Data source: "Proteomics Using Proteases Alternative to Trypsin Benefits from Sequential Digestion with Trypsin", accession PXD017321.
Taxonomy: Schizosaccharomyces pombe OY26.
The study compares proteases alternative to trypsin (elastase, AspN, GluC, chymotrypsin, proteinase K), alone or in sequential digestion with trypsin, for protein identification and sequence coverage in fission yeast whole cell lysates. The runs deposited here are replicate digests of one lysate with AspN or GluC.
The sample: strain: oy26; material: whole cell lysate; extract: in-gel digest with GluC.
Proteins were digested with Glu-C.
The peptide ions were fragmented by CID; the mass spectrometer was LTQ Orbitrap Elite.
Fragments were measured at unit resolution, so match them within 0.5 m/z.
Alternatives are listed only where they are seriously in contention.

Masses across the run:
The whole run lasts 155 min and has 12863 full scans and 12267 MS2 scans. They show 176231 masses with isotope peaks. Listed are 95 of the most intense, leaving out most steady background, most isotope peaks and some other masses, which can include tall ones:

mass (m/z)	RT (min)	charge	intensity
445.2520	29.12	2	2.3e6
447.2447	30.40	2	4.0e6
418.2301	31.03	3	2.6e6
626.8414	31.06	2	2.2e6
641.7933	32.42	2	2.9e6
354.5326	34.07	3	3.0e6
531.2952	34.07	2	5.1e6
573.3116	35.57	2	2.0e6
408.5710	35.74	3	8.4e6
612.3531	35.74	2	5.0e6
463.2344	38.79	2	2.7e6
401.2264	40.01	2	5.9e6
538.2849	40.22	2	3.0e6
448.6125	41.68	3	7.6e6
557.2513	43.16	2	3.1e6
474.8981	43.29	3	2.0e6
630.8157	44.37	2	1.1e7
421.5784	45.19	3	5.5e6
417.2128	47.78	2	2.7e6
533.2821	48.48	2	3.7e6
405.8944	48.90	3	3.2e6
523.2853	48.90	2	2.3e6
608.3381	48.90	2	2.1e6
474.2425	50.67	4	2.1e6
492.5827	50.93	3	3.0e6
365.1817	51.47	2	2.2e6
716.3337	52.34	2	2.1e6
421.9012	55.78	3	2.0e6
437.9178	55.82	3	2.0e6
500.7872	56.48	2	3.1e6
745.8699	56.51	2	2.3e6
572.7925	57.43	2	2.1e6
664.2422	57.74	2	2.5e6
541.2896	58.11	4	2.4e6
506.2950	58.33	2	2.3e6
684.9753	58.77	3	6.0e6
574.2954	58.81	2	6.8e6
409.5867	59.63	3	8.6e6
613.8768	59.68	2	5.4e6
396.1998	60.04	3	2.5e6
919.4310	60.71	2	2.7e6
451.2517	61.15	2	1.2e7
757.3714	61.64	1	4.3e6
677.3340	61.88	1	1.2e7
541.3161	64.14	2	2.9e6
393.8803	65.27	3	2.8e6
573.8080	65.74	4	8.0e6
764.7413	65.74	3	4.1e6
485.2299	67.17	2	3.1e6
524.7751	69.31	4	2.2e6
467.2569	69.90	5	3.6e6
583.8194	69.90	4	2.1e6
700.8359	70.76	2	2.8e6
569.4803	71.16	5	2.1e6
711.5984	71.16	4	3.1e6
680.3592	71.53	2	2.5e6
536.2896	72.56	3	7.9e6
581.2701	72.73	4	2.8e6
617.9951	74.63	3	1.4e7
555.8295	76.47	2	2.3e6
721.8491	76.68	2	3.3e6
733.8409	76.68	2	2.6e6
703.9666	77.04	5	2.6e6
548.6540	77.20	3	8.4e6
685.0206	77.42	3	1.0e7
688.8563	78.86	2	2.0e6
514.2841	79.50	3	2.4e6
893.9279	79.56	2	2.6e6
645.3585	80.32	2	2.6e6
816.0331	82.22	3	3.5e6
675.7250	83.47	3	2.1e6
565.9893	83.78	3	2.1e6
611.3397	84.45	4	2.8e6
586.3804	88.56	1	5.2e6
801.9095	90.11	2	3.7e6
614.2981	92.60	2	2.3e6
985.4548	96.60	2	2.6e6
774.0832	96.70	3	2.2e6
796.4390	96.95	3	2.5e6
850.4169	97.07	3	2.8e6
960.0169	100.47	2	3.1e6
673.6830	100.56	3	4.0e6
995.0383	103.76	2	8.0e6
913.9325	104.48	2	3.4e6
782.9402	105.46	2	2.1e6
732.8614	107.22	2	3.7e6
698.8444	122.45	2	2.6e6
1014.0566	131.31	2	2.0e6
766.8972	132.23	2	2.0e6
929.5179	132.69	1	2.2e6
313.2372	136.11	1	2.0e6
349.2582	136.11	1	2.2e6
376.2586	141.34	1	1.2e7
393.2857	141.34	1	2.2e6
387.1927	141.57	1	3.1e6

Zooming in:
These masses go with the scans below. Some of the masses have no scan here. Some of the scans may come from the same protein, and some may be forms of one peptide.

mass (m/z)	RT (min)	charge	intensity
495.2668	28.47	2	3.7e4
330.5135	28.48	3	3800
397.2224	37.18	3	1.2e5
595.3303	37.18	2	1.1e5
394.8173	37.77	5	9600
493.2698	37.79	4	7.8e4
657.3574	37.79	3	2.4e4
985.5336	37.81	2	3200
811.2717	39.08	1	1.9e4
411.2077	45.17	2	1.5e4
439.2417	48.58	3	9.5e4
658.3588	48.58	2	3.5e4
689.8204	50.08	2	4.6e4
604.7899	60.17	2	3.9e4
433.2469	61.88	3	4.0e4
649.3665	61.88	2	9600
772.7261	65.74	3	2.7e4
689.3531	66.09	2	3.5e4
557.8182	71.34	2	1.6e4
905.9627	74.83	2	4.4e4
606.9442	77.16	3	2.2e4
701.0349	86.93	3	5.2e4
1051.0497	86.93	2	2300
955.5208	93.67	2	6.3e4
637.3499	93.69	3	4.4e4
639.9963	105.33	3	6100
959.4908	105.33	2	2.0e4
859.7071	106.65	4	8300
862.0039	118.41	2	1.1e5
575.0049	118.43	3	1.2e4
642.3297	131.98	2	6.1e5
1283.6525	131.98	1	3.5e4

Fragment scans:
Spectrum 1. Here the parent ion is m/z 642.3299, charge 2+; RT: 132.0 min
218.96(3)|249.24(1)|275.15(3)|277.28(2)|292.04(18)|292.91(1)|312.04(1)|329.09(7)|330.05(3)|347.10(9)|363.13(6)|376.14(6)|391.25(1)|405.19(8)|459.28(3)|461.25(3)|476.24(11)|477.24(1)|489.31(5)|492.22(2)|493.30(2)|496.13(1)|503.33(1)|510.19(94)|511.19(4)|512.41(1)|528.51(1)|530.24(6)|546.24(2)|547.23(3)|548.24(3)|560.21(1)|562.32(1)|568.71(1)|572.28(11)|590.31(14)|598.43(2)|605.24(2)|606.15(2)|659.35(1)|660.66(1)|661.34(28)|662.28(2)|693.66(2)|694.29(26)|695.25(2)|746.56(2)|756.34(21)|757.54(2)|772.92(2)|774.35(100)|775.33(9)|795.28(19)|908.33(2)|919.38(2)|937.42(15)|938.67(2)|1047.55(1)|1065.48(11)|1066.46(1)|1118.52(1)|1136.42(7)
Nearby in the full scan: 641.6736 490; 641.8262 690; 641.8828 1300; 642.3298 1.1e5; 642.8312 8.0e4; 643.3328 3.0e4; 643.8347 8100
Ranked matches:
#1 IDFLTALYQAE	99%
Protein: Keratin, type II cytoskeletal 1 (KRT1, P04264, Homo sapiens) (or a close relative), a common contaminant
Peaks accounted for: [(218.96, "y2"), (329.09, "y3-H2O"), (347.10, "y3"), (376.14, "b3"), (461.25, "a4"), (489.31, "b4"), (510.19, "y4"), (511.19, "y4 M+1"), (572.28, "b5-H2O"), (590.31, "b5"), (605.24, "y5-H2O"), (606.15, "y5-NH3"), (661.34, "b6"), (662.28, "b6 M+1"), (694.29, "y6"), (695.25, "y6 M+1"), (756.34, "b7-H2O"), (757.54, "b7-H2O M+1"), (774.35, "b7"), (775.33, "b7 M+1"), (795.28, "y7"), (919.38, "b8-H2O"), (937.42, "b8"), (1065.48, "b9"), (1066.46, "b9 M+1"), (1136.42, "b10")]

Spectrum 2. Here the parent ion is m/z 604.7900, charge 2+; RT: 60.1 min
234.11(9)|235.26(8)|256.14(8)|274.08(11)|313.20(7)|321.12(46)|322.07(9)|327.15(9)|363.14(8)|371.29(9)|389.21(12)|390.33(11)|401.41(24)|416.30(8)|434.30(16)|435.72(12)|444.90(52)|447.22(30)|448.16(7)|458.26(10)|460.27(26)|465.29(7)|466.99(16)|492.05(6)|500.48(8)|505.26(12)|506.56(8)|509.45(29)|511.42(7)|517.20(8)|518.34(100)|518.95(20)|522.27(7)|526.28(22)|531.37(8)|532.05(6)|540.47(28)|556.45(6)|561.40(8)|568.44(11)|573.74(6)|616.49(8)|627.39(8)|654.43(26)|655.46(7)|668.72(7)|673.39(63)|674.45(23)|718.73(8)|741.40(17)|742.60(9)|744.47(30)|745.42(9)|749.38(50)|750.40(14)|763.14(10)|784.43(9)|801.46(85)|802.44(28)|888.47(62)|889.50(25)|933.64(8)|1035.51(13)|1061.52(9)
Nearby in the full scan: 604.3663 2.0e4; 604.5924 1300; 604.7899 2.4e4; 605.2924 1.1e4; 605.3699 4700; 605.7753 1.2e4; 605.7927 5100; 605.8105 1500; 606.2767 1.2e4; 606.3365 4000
Ranked matches:
#1 (ac)-MFSGAGRPSKE	99%
Protein: Mitochondrial import receptor subunit tom5 (tom5, G2TRP7)
Peaks accounted for: [(321.12, "b2"), (363.14, "y3"), (401.41, "y8++"), (444.90, "y9++"), (447.22, "b4-H2O"), (460.27, "y4"), (465.29, "b4"), (518.34, "y10++"), (531.37, "b10++"), (616.49, "y5"), (673.39, "y6"), (674.45, "y6 M+1"), (744.47, "y7"), (745.42, "y7 M+1"), (749.38, "b7"), (750.40, "b7 M+1"), (784.43, "y8-NH3"), (801.46, "y8"), (802.44, "y8 M+1"), (888.47, "y9"), (889.50, "y9 M+1"), (933.64, "b9"), (1035.51, "y10"), (1061.52, "b10")]

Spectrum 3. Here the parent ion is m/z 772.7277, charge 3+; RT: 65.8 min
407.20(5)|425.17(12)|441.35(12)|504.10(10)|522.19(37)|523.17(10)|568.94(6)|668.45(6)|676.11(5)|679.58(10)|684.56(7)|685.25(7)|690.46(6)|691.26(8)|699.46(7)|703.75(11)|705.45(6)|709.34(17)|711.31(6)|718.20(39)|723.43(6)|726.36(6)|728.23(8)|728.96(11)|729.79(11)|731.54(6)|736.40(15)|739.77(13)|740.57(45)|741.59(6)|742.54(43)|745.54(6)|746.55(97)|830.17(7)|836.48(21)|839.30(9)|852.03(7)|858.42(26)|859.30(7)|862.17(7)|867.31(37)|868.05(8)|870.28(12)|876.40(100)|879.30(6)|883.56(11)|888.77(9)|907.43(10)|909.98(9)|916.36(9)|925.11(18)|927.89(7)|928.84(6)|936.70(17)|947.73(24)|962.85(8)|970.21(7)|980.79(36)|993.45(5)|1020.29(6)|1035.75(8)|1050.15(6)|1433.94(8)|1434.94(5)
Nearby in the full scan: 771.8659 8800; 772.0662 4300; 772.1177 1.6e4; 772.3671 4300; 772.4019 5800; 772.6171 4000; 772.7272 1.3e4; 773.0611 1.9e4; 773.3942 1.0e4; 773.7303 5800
Ranked matches: not identified

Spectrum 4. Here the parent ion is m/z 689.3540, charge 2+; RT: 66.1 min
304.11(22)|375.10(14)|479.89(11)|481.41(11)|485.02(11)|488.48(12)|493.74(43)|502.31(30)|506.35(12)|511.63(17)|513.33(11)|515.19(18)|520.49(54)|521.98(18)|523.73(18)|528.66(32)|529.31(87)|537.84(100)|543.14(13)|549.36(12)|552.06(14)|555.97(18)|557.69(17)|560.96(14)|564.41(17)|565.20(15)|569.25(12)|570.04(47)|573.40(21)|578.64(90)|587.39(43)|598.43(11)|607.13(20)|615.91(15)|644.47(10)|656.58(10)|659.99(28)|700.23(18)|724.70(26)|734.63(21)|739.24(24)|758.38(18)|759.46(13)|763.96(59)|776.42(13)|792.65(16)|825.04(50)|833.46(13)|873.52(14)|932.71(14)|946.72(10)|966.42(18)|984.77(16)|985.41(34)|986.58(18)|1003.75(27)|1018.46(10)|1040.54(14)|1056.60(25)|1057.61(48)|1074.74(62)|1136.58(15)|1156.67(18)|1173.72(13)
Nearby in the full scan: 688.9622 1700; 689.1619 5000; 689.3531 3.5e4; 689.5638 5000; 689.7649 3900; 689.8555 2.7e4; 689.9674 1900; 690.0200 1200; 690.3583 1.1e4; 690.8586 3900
Ranked matches:
#1 QIKQYDNLAVGE	99%
Protein: Mitochondrial import receptor subunit tom5 (tom5, G2TRP7)
Peaks accounted for: [(304.11, "y3"), (481.41, "b4-NH3"), (488.48, "y5"), (537.84, "b9++"), (587.39, "b10++"), (644.47, "b5-NH3"), (776.42, "b6"), (873.52, "b7-NH3"), (1003.75, "b8"), (1056.60, "b9-H2O"), (1074.74, "b9"), (1136.58, "y10"), (1156.67, "b10-NH3"), (1173.72, "b10")]

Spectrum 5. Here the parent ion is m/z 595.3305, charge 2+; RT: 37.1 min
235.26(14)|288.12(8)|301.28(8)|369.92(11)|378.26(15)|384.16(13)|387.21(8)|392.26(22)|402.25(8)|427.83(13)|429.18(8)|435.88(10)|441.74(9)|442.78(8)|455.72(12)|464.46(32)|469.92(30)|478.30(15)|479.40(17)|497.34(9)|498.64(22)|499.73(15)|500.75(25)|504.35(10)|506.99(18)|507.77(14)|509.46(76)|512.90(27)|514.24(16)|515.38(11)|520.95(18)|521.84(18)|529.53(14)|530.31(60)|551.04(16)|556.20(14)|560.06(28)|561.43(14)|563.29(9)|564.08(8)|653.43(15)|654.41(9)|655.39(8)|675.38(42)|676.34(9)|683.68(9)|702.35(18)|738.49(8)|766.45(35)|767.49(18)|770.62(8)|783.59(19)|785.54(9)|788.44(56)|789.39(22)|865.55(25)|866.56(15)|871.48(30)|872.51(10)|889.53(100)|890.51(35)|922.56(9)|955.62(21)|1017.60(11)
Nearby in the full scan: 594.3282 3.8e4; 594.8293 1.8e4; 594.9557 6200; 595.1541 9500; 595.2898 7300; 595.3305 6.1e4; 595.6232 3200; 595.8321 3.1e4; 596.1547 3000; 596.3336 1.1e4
Ranked matches:
#1 ATKTLNRGISE	99%
Protein: 13 kDa ribonucleoprotein-associated protein (snu13, O74690)
Peaks accounted for: [(235.26, "y2"), (301.28, "b3"), (384.16, "b4-H2O"), (387.21, "y4-H2O"), (402.25, "b4"), (497.34, "b5-H2O"), (509.46, "y9++"), (560.06, "y10++"), (561.43, "y5"), (675.38, "y6"), (676.34, "y6 M+1"), (770.62, "y7-H2O"), (785.54, "b7"), (788.44, "y7"), (789.39, "y7 M+1"), (871.48, "y8-H2O"), (872.51, "y8-H2O M+1"), (889.53, "y8"), (890.51, "y8 M+1"), (955.62, "b9"), (1017.60, "y9")]

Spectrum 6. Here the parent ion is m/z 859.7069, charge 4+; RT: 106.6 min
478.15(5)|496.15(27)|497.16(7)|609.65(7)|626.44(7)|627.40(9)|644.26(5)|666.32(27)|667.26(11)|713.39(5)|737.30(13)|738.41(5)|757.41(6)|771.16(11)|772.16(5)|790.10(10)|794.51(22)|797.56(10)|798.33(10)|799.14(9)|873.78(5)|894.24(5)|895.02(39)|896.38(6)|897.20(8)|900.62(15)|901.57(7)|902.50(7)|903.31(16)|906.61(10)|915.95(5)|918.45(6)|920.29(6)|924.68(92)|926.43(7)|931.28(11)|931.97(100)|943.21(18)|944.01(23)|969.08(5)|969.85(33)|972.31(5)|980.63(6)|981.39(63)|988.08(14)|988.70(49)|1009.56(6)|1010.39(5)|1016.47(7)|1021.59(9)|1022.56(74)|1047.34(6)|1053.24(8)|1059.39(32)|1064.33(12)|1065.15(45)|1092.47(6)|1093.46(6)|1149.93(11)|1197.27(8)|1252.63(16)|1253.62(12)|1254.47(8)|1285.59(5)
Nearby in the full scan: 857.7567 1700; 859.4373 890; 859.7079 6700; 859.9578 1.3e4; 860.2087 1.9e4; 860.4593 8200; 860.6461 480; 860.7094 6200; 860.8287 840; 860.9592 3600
Ranked matches:
#1 MIQTGISSIDGLNSIARGQKIPIFSAAGLPHNE	99%
Protein: V-type proton ATPase subunit B (vma2, P31411)
Peaks accounted for: [(478.15, "y4-H2O"), (496.15, "y4"), (497.16, "y4 M+1"), (644.26, "b6"), (666.32, "y6"), (667.26, "y6 M+1"), (713.39, "b7-H2O"), (737.30, "y7"), (738.41, "y7 M+1"), (797.56, "y23+++"), (900.62, "b26+++"), (931.28, "b9"), (943.21, "b28+++"), (1092.47, "b21++"), (1252.63, "y12"), (1253.62, "y12 M+1")]

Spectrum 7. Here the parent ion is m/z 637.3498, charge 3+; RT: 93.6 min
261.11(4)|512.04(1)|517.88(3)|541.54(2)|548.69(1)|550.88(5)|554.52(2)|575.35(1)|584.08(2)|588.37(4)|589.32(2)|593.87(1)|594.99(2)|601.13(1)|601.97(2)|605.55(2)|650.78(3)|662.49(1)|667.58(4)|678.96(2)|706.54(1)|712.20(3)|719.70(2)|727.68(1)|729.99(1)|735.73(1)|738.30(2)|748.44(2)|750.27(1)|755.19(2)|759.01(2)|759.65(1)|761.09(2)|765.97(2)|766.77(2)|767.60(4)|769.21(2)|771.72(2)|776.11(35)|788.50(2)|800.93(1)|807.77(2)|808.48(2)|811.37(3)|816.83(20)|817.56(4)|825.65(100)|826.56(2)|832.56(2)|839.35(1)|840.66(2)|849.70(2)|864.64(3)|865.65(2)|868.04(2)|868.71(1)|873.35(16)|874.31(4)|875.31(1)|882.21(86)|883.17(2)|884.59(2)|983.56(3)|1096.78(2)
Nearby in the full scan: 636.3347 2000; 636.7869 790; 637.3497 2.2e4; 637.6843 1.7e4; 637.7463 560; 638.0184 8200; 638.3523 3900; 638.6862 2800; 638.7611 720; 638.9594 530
Ranked matches:
#1 IVNLNLPDGSVRSGQVLE	99%
Protein: V-type proton ATPase subunit B (vma2, P31411)
Peaks accounted for: [(261.11, "y2"), (554.52, "b5"), (667.58, "b6"), (712.20, "b14++"), (776.11, "b15++"), (816.83, "b16-H2O++ or b16-NH3++"), (825.65, "b16++"), (849.70, "y16++"), (873.35, "b17-H2O++ or b17-NH3++"), (882.21, "b17++")]

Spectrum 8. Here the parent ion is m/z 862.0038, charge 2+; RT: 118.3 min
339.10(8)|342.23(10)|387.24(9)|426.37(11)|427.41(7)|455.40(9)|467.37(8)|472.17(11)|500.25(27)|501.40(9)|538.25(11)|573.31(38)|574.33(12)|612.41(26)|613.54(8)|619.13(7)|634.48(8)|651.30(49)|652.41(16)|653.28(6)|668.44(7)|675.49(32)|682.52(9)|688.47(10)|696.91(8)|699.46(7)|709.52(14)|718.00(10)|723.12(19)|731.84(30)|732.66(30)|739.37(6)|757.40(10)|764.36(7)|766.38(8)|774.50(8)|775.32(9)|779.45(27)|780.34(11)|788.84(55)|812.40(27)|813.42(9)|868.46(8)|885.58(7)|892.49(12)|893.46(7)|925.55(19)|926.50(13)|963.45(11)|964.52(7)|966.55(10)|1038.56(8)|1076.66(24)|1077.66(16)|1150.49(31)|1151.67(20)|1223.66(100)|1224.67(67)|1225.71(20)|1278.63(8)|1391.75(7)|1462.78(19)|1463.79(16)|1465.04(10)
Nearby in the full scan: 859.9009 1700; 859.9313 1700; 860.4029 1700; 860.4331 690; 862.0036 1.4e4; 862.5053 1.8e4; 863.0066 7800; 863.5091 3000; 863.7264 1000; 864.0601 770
Ranked matches:
#1 ASDLLPQIQAIKLAIE	99%
Protein: 13 kDa ribonucleoprotein-associated protein (snu13, O74690)
Peaks accounted for: [(387.24, "b4"), (472.17, "a5"), (500.25, "b5"), (501.40, "b5 M+1"), (573.31, "y5"), (574.33, "y5 M+1"), (612.41, "y11++"), (668.44, "y6-H2O"), (731.84, "b14++"), (739.37, "y7-H2O"), (757.40, "y7"), (788.84, "b15++"), (868.46, "y8-NH3"), (885.58, "y8"), (966.55, "b9"), (1150.49, "b11"), (1151.67, "b11 M+1"), (1223.66, "y11"), (1224.67, "y11 M+1"), (1278.63, "b12"), (1391.75, "b13"), (1462.78, "b14"), (1463.79, "b14 M+1")]

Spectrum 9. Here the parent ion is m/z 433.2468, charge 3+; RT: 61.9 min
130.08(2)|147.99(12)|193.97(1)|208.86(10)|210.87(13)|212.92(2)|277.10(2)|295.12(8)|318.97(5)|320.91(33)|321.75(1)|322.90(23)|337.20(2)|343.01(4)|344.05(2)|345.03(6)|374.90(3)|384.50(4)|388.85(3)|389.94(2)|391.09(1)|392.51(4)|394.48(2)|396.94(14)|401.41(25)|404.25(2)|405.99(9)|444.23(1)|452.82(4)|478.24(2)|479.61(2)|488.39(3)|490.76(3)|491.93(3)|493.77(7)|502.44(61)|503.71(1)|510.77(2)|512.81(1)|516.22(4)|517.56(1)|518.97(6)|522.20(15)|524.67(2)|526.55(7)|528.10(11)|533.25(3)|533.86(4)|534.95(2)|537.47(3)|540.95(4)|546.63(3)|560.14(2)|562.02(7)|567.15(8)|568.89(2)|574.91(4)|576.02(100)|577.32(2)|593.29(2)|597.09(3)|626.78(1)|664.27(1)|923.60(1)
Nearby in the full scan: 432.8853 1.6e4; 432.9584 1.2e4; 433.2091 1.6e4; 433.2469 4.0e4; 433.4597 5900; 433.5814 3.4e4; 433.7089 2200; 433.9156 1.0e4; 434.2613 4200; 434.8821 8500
Ranked matches:
#1 VAGHKAIVQVFE	90%
Protein: V-type proton ATPase subunit B (vma2, P31411)
Peaks accounted for: [(130.08, "y1-H2O"), (147.99, "y1"), (295.12, "y2"), (388.85, "b8++"), (452.82, "b9++"), (502.44, "b10++"), (522.20, "y4"), (576.02, "b11++")]

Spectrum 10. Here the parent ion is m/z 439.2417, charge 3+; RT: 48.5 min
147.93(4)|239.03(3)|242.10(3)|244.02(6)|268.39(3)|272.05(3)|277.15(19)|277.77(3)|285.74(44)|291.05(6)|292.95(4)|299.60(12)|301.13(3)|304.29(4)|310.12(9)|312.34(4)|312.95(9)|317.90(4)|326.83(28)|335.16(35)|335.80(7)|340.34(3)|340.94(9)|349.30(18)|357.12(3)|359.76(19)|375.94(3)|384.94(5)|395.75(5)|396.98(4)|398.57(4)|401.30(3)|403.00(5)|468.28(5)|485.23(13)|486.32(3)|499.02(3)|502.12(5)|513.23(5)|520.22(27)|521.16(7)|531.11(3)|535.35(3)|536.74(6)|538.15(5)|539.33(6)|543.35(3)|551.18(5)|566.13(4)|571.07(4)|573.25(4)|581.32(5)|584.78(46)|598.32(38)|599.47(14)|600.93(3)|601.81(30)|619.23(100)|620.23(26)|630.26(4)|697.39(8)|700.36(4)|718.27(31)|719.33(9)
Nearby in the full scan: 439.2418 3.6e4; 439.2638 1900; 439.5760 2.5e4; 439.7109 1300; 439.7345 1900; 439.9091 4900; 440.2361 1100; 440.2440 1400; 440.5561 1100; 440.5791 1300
Ranked matches:
#1 IKDQIVVKDEE	99%
Protein: Eukaryotic translation initiation factor 3 subunit B (SPAC25G10.08, Q10425)
Peaks accounted for: [(147.93, "y1"), (242.10, "b2"), (277.15, "y2"), (299.60, "b5++"), (310.12, "y5++"), (349.30, "b6++"), (357.12, "b3"), (359.76, "y6++"), (485.23, "b4"), (486.32, "b4 M+1"), (520.22, "y4"), (521.16, "y4 M+1"), (584.78, "b10++"), (598.32, "b5"), (599.47, "b5 M+1"), (601.81, "y10++"), (619.23, "y5"), (620.23, "y5 M+1"), (697.39, "b6"), (718.27, "y6"), (719.33, "y6 M+1")]

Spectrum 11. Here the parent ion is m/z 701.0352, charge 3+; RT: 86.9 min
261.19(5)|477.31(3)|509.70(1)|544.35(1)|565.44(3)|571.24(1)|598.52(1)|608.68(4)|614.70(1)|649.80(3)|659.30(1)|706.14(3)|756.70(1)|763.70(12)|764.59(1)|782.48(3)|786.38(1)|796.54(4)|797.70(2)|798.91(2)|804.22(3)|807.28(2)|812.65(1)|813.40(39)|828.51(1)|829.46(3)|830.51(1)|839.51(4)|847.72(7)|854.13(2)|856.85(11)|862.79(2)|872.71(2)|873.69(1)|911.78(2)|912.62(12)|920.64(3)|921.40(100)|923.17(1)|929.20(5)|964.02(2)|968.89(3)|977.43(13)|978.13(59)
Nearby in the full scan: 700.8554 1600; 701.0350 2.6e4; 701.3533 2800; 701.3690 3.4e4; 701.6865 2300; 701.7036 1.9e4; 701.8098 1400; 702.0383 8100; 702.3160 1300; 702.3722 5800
Ranked matches:
#1 IKDQIVVKDEEIDVSELE	99%
Protein: Eukaryotic translation initiation factor 3 subunit B (SPAC25G10.08, Q10425)
Peaks accounted for: [(261.19, "y2"), (477.31, "y4"), (706.14, "b12++"), (763.70, "b13++"), (796.54, "b7"), (797.70, "b7 M+1"), (813.40, "b14++"), (847.72, "b15-H2O++"), (856.85, "b15++"), (921.40, "b16++"), (977.43, "b17++")]

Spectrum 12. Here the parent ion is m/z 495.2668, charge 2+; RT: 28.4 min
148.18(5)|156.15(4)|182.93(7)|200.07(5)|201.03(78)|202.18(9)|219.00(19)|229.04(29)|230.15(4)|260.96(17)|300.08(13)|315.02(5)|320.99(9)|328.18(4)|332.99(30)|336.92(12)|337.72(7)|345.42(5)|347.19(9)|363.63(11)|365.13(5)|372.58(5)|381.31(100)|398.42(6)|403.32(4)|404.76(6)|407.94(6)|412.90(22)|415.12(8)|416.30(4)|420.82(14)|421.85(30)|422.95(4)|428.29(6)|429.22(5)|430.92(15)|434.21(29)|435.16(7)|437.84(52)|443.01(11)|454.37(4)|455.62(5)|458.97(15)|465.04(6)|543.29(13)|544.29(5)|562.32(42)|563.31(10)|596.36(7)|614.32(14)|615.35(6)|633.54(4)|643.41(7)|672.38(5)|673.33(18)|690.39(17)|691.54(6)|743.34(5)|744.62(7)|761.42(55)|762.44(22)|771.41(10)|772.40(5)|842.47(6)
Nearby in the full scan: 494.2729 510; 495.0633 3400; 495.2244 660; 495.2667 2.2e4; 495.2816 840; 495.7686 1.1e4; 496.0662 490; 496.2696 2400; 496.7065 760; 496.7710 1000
Ranked matches:
#1 DIAQKSKAE	99%
Protein: Keratin, type II cytoskeletal 1 (KRT1, P04264, Homo sapiens) (or a close relative), a common contaminant
Peaks accounted for: [(148.18, "y1"), (201.03, "a2"), (219.00, "y2"), (229.04, "b2"), (300.08, "b3"), (347.19, "y3"), (381.31, "y7++"), (421.85, "b8++"), (428.29, "b4"), (434.21, "y4"), (435.16, "y4 M+1"), (437.84, "y8++"), (562.32, "y5"), (563.31, "y5 M+1"), (643.41, "b6"), (672.38, "y6-H2O"), (673.33, "y6-NH3"), (690.39, "y6"), (691.54, "y6 M+1"), (761.42, "y7"), (762.44, "y7 M+1"), (771.41, "b7"), (772.40, "b7 M+1"), (842.47, "b8")]

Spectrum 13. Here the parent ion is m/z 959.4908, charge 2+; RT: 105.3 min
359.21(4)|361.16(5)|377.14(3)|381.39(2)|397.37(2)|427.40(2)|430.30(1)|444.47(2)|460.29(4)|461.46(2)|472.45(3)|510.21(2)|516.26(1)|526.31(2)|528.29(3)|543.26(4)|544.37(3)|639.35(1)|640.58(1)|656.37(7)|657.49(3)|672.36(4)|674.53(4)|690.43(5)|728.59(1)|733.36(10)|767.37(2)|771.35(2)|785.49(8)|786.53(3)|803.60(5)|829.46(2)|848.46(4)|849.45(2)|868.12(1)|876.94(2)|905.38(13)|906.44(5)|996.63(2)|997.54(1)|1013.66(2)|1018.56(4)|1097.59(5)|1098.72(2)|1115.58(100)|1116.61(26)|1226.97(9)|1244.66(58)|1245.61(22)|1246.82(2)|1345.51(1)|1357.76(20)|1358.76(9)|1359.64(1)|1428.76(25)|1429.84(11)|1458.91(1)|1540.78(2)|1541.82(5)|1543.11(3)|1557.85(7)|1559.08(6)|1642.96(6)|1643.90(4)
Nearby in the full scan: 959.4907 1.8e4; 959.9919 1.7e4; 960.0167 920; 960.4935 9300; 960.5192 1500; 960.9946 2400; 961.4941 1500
Ranked matches:
#1 FQTIAIEPLGDC(cam)IVGRE	99%
Protein: SWI/SNF and RSC complexes subunit arp9 (arp9, Q9UTQ7)
Peaks accounted for: [(359.21, "b3-H2O"), (361.16, "y3"), (377.14, "b3"), (460.29, "y4"), (543.26, "b5-H2O"), (656.37, "b6-H2O"), (674.53, "b6"), (733.36, "y6"), (785.49, "b7-H2O"), (803.60, "b7"), (848.46, "y7"), (849.45, "y7 M+1"), (905.38, "y8"), (906.44, "y8 M+1"), (996.63, "b9-NH3"), (997.54, "b9-NH3 M+1"), (1013.66, "b9"), (1018.56, "y9"), (1097.59, "y10-H2O"), (1098.72, "y10-H2O M+1"), (1115.58, "y10"), (1116.61, "y10 M+1"), (1244.66, "y11"), (1245.61, "y11 M+1"), (1357.76, "y12"), (1358.76, "y12 M+1"), (1428.76, "y13"), (1429.84, "y13 M+1"), (1540.78, "b14-NH3"), (1541.82, "y14"), (1557.85, "b14"), (1642.96, "y15"), (1643.90, "y15 M+1")]

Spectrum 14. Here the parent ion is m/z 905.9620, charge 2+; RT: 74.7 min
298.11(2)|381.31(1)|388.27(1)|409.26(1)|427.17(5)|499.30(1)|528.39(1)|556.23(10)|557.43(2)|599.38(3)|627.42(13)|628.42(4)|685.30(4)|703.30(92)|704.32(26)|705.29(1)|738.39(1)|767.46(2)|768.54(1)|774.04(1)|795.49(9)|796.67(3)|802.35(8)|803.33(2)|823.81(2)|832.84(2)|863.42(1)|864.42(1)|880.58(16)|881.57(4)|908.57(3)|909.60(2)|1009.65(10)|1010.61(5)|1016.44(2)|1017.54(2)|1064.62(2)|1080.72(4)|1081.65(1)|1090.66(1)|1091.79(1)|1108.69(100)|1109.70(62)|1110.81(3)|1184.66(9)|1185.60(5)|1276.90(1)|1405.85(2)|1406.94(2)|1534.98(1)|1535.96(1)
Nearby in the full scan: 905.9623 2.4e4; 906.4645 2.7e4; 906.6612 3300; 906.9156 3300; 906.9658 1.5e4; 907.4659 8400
Ranked matches:
#1 RAITGQPAITVPAEEEE	99%
Protein: Eukaryotic translation initiation factor 3 subunit B (SPAC25G10.08, Q10425)
Peaks accounted for: [(599.38, "a6"), (627.42, "b6"), (628.42, "b6 M+1"), (685.30, "y6-H2O"), (703.30, "y6"), (704.32, "y6 M+1"), (795.49, "b8"), (796.67, "b8 M+1"), (802.35, "y7"), (803.33, "y7 M+1"), (880.58, "a9"), (908.57, "b9"), (909.60, "b9 M+1"), (1009.65, "b10"), (1010.61, "b10 M+1"), (1080.72, "a11"), (1090.66, "b11-H2O"), (1108.69, "b11"), (1109.70, "b11 M+1"), (1184.66, "y11"), (1185.60, "y11 M+1"), (1405.85, "b14"), (1406.94, "b14 M+1")]

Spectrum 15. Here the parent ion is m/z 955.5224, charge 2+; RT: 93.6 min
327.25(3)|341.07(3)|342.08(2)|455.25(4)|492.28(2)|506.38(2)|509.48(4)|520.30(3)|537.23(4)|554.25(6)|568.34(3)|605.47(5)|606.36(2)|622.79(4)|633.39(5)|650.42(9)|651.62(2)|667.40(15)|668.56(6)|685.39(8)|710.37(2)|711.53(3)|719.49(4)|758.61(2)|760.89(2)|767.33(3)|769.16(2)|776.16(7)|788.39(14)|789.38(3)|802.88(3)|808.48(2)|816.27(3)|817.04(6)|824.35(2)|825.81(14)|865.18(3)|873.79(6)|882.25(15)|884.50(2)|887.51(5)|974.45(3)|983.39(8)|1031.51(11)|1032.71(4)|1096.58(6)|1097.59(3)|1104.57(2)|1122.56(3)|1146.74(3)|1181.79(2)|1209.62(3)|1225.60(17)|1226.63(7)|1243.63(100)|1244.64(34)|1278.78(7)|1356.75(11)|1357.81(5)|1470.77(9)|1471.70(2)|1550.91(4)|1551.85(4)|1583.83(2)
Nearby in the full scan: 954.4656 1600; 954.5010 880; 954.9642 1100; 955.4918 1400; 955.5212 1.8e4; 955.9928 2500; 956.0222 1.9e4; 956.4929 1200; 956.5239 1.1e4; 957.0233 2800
Same neutral mass as scan 7, at another charge and at about the same time. The peaks in common include scan 7's b5, b6, b16++ and b17++.
Ranked matches:
#1 IVNLNLPDGSVRSGQVLE	99%
Protein: V-type proton ATPase subunit B (vma2, P31411)
Peaks accounted for: [(327.25, "b3"), (537.23, "b5-NH3"), (554.25, "b5"), (650.42, "b6-NH3"), (667.40, "b6"), (668.56, "b6 M+1"), (788.39, "y7"), (789.38, "y7 M+1"), (825.81, "b16++"), (882.25, "b17++"), (887.51, "y8"), (974.45, "y9"), (1031.51, "y10"), (1104.57, "b11-H2O"), (1122.56, "b11"), (1225.60, "y12-H2O"), (1243.63, "y12"), (1244.64, "y12 M+1"), (1278.78, "b12"), (1356.75, "y13"), (1357.81, "y13 M+1"), (1470.77, "y14"), (1471.70, "y14 M+1"), (1550.91, "b15"), (1551.85, "b15 M+1"), (1583.83, "y15")]

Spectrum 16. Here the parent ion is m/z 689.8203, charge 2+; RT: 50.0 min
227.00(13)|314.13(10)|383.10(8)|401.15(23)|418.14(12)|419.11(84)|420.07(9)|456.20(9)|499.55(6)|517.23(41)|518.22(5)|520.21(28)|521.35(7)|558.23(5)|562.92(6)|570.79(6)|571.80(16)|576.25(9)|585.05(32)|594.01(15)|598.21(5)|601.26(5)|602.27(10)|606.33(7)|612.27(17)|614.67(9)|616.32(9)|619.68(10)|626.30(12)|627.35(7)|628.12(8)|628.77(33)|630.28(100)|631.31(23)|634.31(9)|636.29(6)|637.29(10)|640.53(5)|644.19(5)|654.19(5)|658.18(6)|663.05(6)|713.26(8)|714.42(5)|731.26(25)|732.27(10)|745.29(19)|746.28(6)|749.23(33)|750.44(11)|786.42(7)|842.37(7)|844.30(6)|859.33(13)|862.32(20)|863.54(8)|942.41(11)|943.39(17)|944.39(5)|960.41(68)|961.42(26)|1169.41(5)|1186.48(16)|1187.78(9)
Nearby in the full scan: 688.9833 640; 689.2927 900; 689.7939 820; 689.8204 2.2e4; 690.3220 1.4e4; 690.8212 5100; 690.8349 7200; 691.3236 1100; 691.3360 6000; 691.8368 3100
Ranked matches:
#1 SSKDVIDNTPESS	99%
Protein: V-type proton ATPase subunit B (vma2, P31411)
Peaks accounted for: [(401.15, "b4-NH3 or y4-H2O"), (418.14, "b4"), (419.11, "y4"), (420.07, "y4 M+1"), (517.23, "b5"), (518.22, "b5 M+1"), (520.21, "y5"), (521.35, "y5 M+1"), (602.27, "a6"), (612.27, "b6-H2O"), (630.28, "b6"), (631.31, "b6 M+1"), (634.31, "y6"), (637.29, "b12++ or y12-H2O++"), (731.26, "y7-H2O"), (732.27, "y7-H2O M+1"), (745.29, "b7"), (746.28, "b7 M+1"), (749.23, "y7"), (842.37, "b8-NH3"), (844.30, "y8-H2O"), (859.33, "b8"), (862.32, "y8"), (942.41, "b9-H2O"), (943.39, "b9-NH3 or y9-H2O"), (960.41, "b9"), (961.42, "y9"), (1169.41, "b11-NH3"), (1186.48, "b11")]

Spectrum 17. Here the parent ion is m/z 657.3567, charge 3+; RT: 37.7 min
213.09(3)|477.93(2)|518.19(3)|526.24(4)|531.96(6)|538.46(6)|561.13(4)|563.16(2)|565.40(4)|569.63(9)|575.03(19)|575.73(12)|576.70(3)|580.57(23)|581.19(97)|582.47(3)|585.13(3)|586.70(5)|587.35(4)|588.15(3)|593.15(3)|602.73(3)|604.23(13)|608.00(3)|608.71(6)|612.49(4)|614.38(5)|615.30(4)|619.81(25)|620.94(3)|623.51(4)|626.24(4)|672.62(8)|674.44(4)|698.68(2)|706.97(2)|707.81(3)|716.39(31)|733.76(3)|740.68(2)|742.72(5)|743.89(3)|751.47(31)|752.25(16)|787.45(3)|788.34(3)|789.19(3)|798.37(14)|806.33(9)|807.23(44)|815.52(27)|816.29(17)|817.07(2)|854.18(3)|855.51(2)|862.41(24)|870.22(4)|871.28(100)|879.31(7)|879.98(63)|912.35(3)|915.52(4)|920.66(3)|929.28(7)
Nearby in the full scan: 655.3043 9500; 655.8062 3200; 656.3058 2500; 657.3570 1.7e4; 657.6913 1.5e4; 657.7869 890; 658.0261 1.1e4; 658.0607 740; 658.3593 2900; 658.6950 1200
Ranked matches:
#1 LVQQASHYKQLRKGANE	99%
Protein: 13 kDa ribonucleoprotein-associated protein (snu13, O74690)
Peaks accounted for: [(213.09, "b2"), (518.19, "y5"), (604.23, "y10++"), (619.81, "y16+++"), (672.62, "y11++"), (674.44, "y6"), (751.47, "y13++"), (787.45, "y7"), (806.33, "y14-H2O++"), (815.52, "y14++"), (915.52, "y8")]

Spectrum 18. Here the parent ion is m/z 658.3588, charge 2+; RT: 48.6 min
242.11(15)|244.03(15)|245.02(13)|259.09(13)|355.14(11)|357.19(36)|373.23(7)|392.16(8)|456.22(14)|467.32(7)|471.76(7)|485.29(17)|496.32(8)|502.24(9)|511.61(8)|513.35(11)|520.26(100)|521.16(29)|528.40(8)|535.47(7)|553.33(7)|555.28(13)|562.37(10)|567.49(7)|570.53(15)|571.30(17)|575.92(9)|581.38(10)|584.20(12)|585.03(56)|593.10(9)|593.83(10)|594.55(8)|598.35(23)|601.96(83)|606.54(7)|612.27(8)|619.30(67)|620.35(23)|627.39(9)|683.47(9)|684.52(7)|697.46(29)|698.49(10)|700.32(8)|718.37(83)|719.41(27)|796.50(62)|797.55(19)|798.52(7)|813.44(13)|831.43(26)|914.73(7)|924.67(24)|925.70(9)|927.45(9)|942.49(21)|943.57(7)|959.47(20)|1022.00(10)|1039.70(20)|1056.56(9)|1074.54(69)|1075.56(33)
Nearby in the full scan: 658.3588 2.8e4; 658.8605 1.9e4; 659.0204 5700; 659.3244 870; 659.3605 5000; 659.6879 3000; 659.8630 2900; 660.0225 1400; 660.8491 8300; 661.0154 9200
The same neutral mass as scan 10, at another charge and at about the same time. Recurring here: that scan's b4, b5, b6, b10++, y4, y5, y6 and y10++.
Ranked matches:
#1 IKDQIVVKDEE	99%
Protein: Eukaryotic translation initiation factor 3 subunit B (SPAC25G10.08, Q10425)
Peaks accounted for: [(242.11, "b2"), (259.09, "y2-H2O"), (357.19, "b3"), (392.16, "y3"), (467.32, "b4-H2O"), (485.29, "b4"), (502.24, "y4-H2O"), (520.26, "y4"), (521.16, "y4 M+1"), (581.38, "b5-NH3"), (585.03, "b10++"), (598.35, "b5"), (601.96, "y10++"), (619.30, "y5"), (620.35, "y5 M+1"), (697.46, "b6"), (698.49, "b6 M+1"), (700.32, "y6-H2O"), (718.37, "y6"), (719.41, "y6 M+1"), (796.50, "b7"), (797.55, "b7 M+1"), (813.44, "y7-H2O"), (831.43, "y7"), (924.67, "b8"), (925.70, "b8 M+1"), (942.49, "y8-NH3"), (943.57, "y8-NH3 M+1"), (959.47, "y8"), (1039.70, "b9"), (1056.56, "y9-H2O"), (1074.54, "y9"), (1075.56, "y9 M+1")]

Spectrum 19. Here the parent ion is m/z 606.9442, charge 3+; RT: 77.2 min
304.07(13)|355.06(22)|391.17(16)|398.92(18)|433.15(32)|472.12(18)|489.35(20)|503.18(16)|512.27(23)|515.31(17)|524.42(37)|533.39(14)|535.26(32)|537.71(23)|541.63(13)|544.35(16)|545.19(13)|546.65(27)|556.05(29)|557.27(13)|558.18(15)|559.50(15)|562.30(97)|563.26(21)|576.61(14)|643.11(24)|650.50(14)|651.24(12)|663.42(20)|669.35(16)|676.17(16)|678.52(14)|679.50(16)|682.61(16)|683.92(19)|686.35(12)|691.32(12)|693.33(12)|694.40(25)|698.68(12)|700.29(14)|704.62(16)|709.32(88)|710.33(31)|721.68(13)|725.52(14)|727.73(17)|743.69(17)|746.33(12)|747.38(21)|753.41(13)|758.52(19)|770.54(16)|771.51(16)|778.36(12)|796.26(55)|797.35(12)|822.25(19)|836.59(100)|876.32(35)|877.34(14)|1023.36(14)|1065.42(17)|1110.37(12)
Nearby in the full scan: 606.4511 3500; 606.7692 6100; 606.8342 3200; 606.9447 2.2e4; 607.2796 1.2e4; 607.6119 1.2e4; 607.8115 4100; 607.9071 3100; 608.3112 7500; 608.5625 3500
Ranked matches:
#1 KAFSTPDEFSFEERE	99%
Protein: Eukaryotic translation initiation factor 3 subunit B (SPAC25G10.08, Q10425)
Peaks accounted for: [(304.07, "y2"), (433.15, "y3"), (472.12, "y7++"), (512.27, "b9++"), (535.26, "b5"), (562.30, "y4"), (563.26, "y4 M+1"), (691.32, "y5-H2O"), (693.33, "y11++"), (709.32, "y5"), (710.33, "y5 M+1"), (747.38, "b7"), (758.52, "b13++"), (778.36, "y6-H2O"), (796.26, "y6"), (797.35, "y6 M+1"), (836.59, "b14++"), (876.32, "b8"), (877.34, "b8 M+1"), (1023.36, "b9")]

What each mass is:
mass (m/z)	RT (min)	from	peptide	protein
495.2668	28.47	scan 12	DIAQKSKAE	KRT1 of Homo sapiens (or a close relative), a contaminant
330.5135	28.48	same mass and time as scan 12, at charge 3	DIAQKSKAE	KRT1 of Homo sapiens (or a close relative), a contaminant
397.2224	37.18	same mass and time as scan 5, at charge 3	ATKTLNRGISE	snu13
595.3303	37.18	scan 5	ATKTLNRGISE	snu13
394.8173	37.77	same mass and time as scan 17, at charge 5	LVQQASHYKQLRKGANE	snu13
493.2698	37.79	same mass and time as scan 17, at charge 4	LVQQASHYKQLRKGANE	snu13
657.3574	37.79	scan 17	LVQQASHYKQLRKGANE	snu13
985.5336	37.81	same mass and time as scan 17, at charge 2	LVQQASHYKQLRKGANE	snu13
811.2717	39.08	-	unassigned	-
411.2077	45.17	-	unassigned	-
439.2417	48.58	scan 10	IKDQIVVKDEE	SPAC25G10.08
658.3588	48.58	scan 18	IKDQIVVKDEE	SPAC25G10.08
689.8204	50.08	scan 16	SSKDVIDNTPESS	vma2
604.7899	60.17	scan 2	(ac)-MFSGAGRPSKE	tom5
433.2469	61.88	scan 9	VAGHKAIVQVFE	vma2
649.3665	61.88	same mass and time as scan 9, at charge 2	VAGHKAIVQVFE	vma2
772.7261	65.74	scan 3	unassigned	-
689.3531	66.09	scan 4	QIKQYDNLAVGE	tom5
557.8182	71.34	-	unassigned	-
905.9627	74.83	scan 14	RAITGQPAITVPAEEEE	SPAC25G10.08
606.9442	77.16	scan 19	KAFSTPDEFSFEERE	SPAC25G10.08
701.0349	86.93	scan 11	IKDQIVVKDEEIDVSELE	SPAC25G10.08
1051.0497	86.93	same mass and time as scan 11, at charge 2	IKDQIVVKDEEIDVSELE	SPAC25G10.08
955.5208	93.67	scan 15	IVNLNLPDGSVRSGQVLE	vma2
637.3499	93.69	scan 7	IVNLNLPDGSVRSGQVLE	vma2
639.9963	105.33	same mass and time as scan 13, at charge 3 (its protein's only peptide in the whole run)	FQTIAIEPLGDC(cam)IVGRE	arp9 (rests on one peptide)
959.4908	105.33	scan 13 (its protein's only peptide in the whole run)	FQTIAIEPLGDC(cam)IVGRE	arp9 (rests on one peptide)
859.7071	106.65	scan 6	MIQTGISSIDGLNSIARGQKIPIFSAAGLPHNE	vma2
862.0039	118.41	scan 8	ASDLLPQIQAIKLAIE	snu13
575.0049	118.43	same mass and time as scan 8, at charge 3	ASDLLPQIQAIKLAIE	snu13
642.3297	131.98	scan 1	IDFLTALYQAE	KRT1 of Homo sapiens (or a close relative), a contaminant
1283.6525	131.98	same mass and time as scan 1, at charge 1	IDFLTALYQAE	KRT1 of Homo sapiens (or a close relative), a contaminant

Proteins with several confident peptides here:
- Scans 1 and 12: 2 peptides of Keratin, type II cytoskeletal 1 (KRT1, P04264, Homo sapiens), a common contaminant. These scans cover residues 312-322 and 360-368 of its 644 residues.
- Scans 2 and 4: 2 peptides of Mitochondrial import receptor subunit tom5 (tom5, G2TRP7). These scans cover residues 1-23 of its 49 residues.
- Scans 5, 8 and 17: 3 peptides of 13 kDa ribonucleoprotein-associated protein (snu13, O74690). These scans cover residues 22-49 and 106-121 of its 125 residues.
- Scans 6, 7, 9, 15 and 16: 4 peptides of V-type proton ATPase subunit B (vma2, P31411). These scans cover residues 48-77, 146-178 and 491-503 of its 503 residues.
- Scans 10, 11, 14, 18 and 19: 4 peptides of Eukaryotic translation initiation factor 3 subunit B (SPAC25G10.08, Q10425). These scans cover residues 9-26, 132-146 and 690-706 of its 725 residues.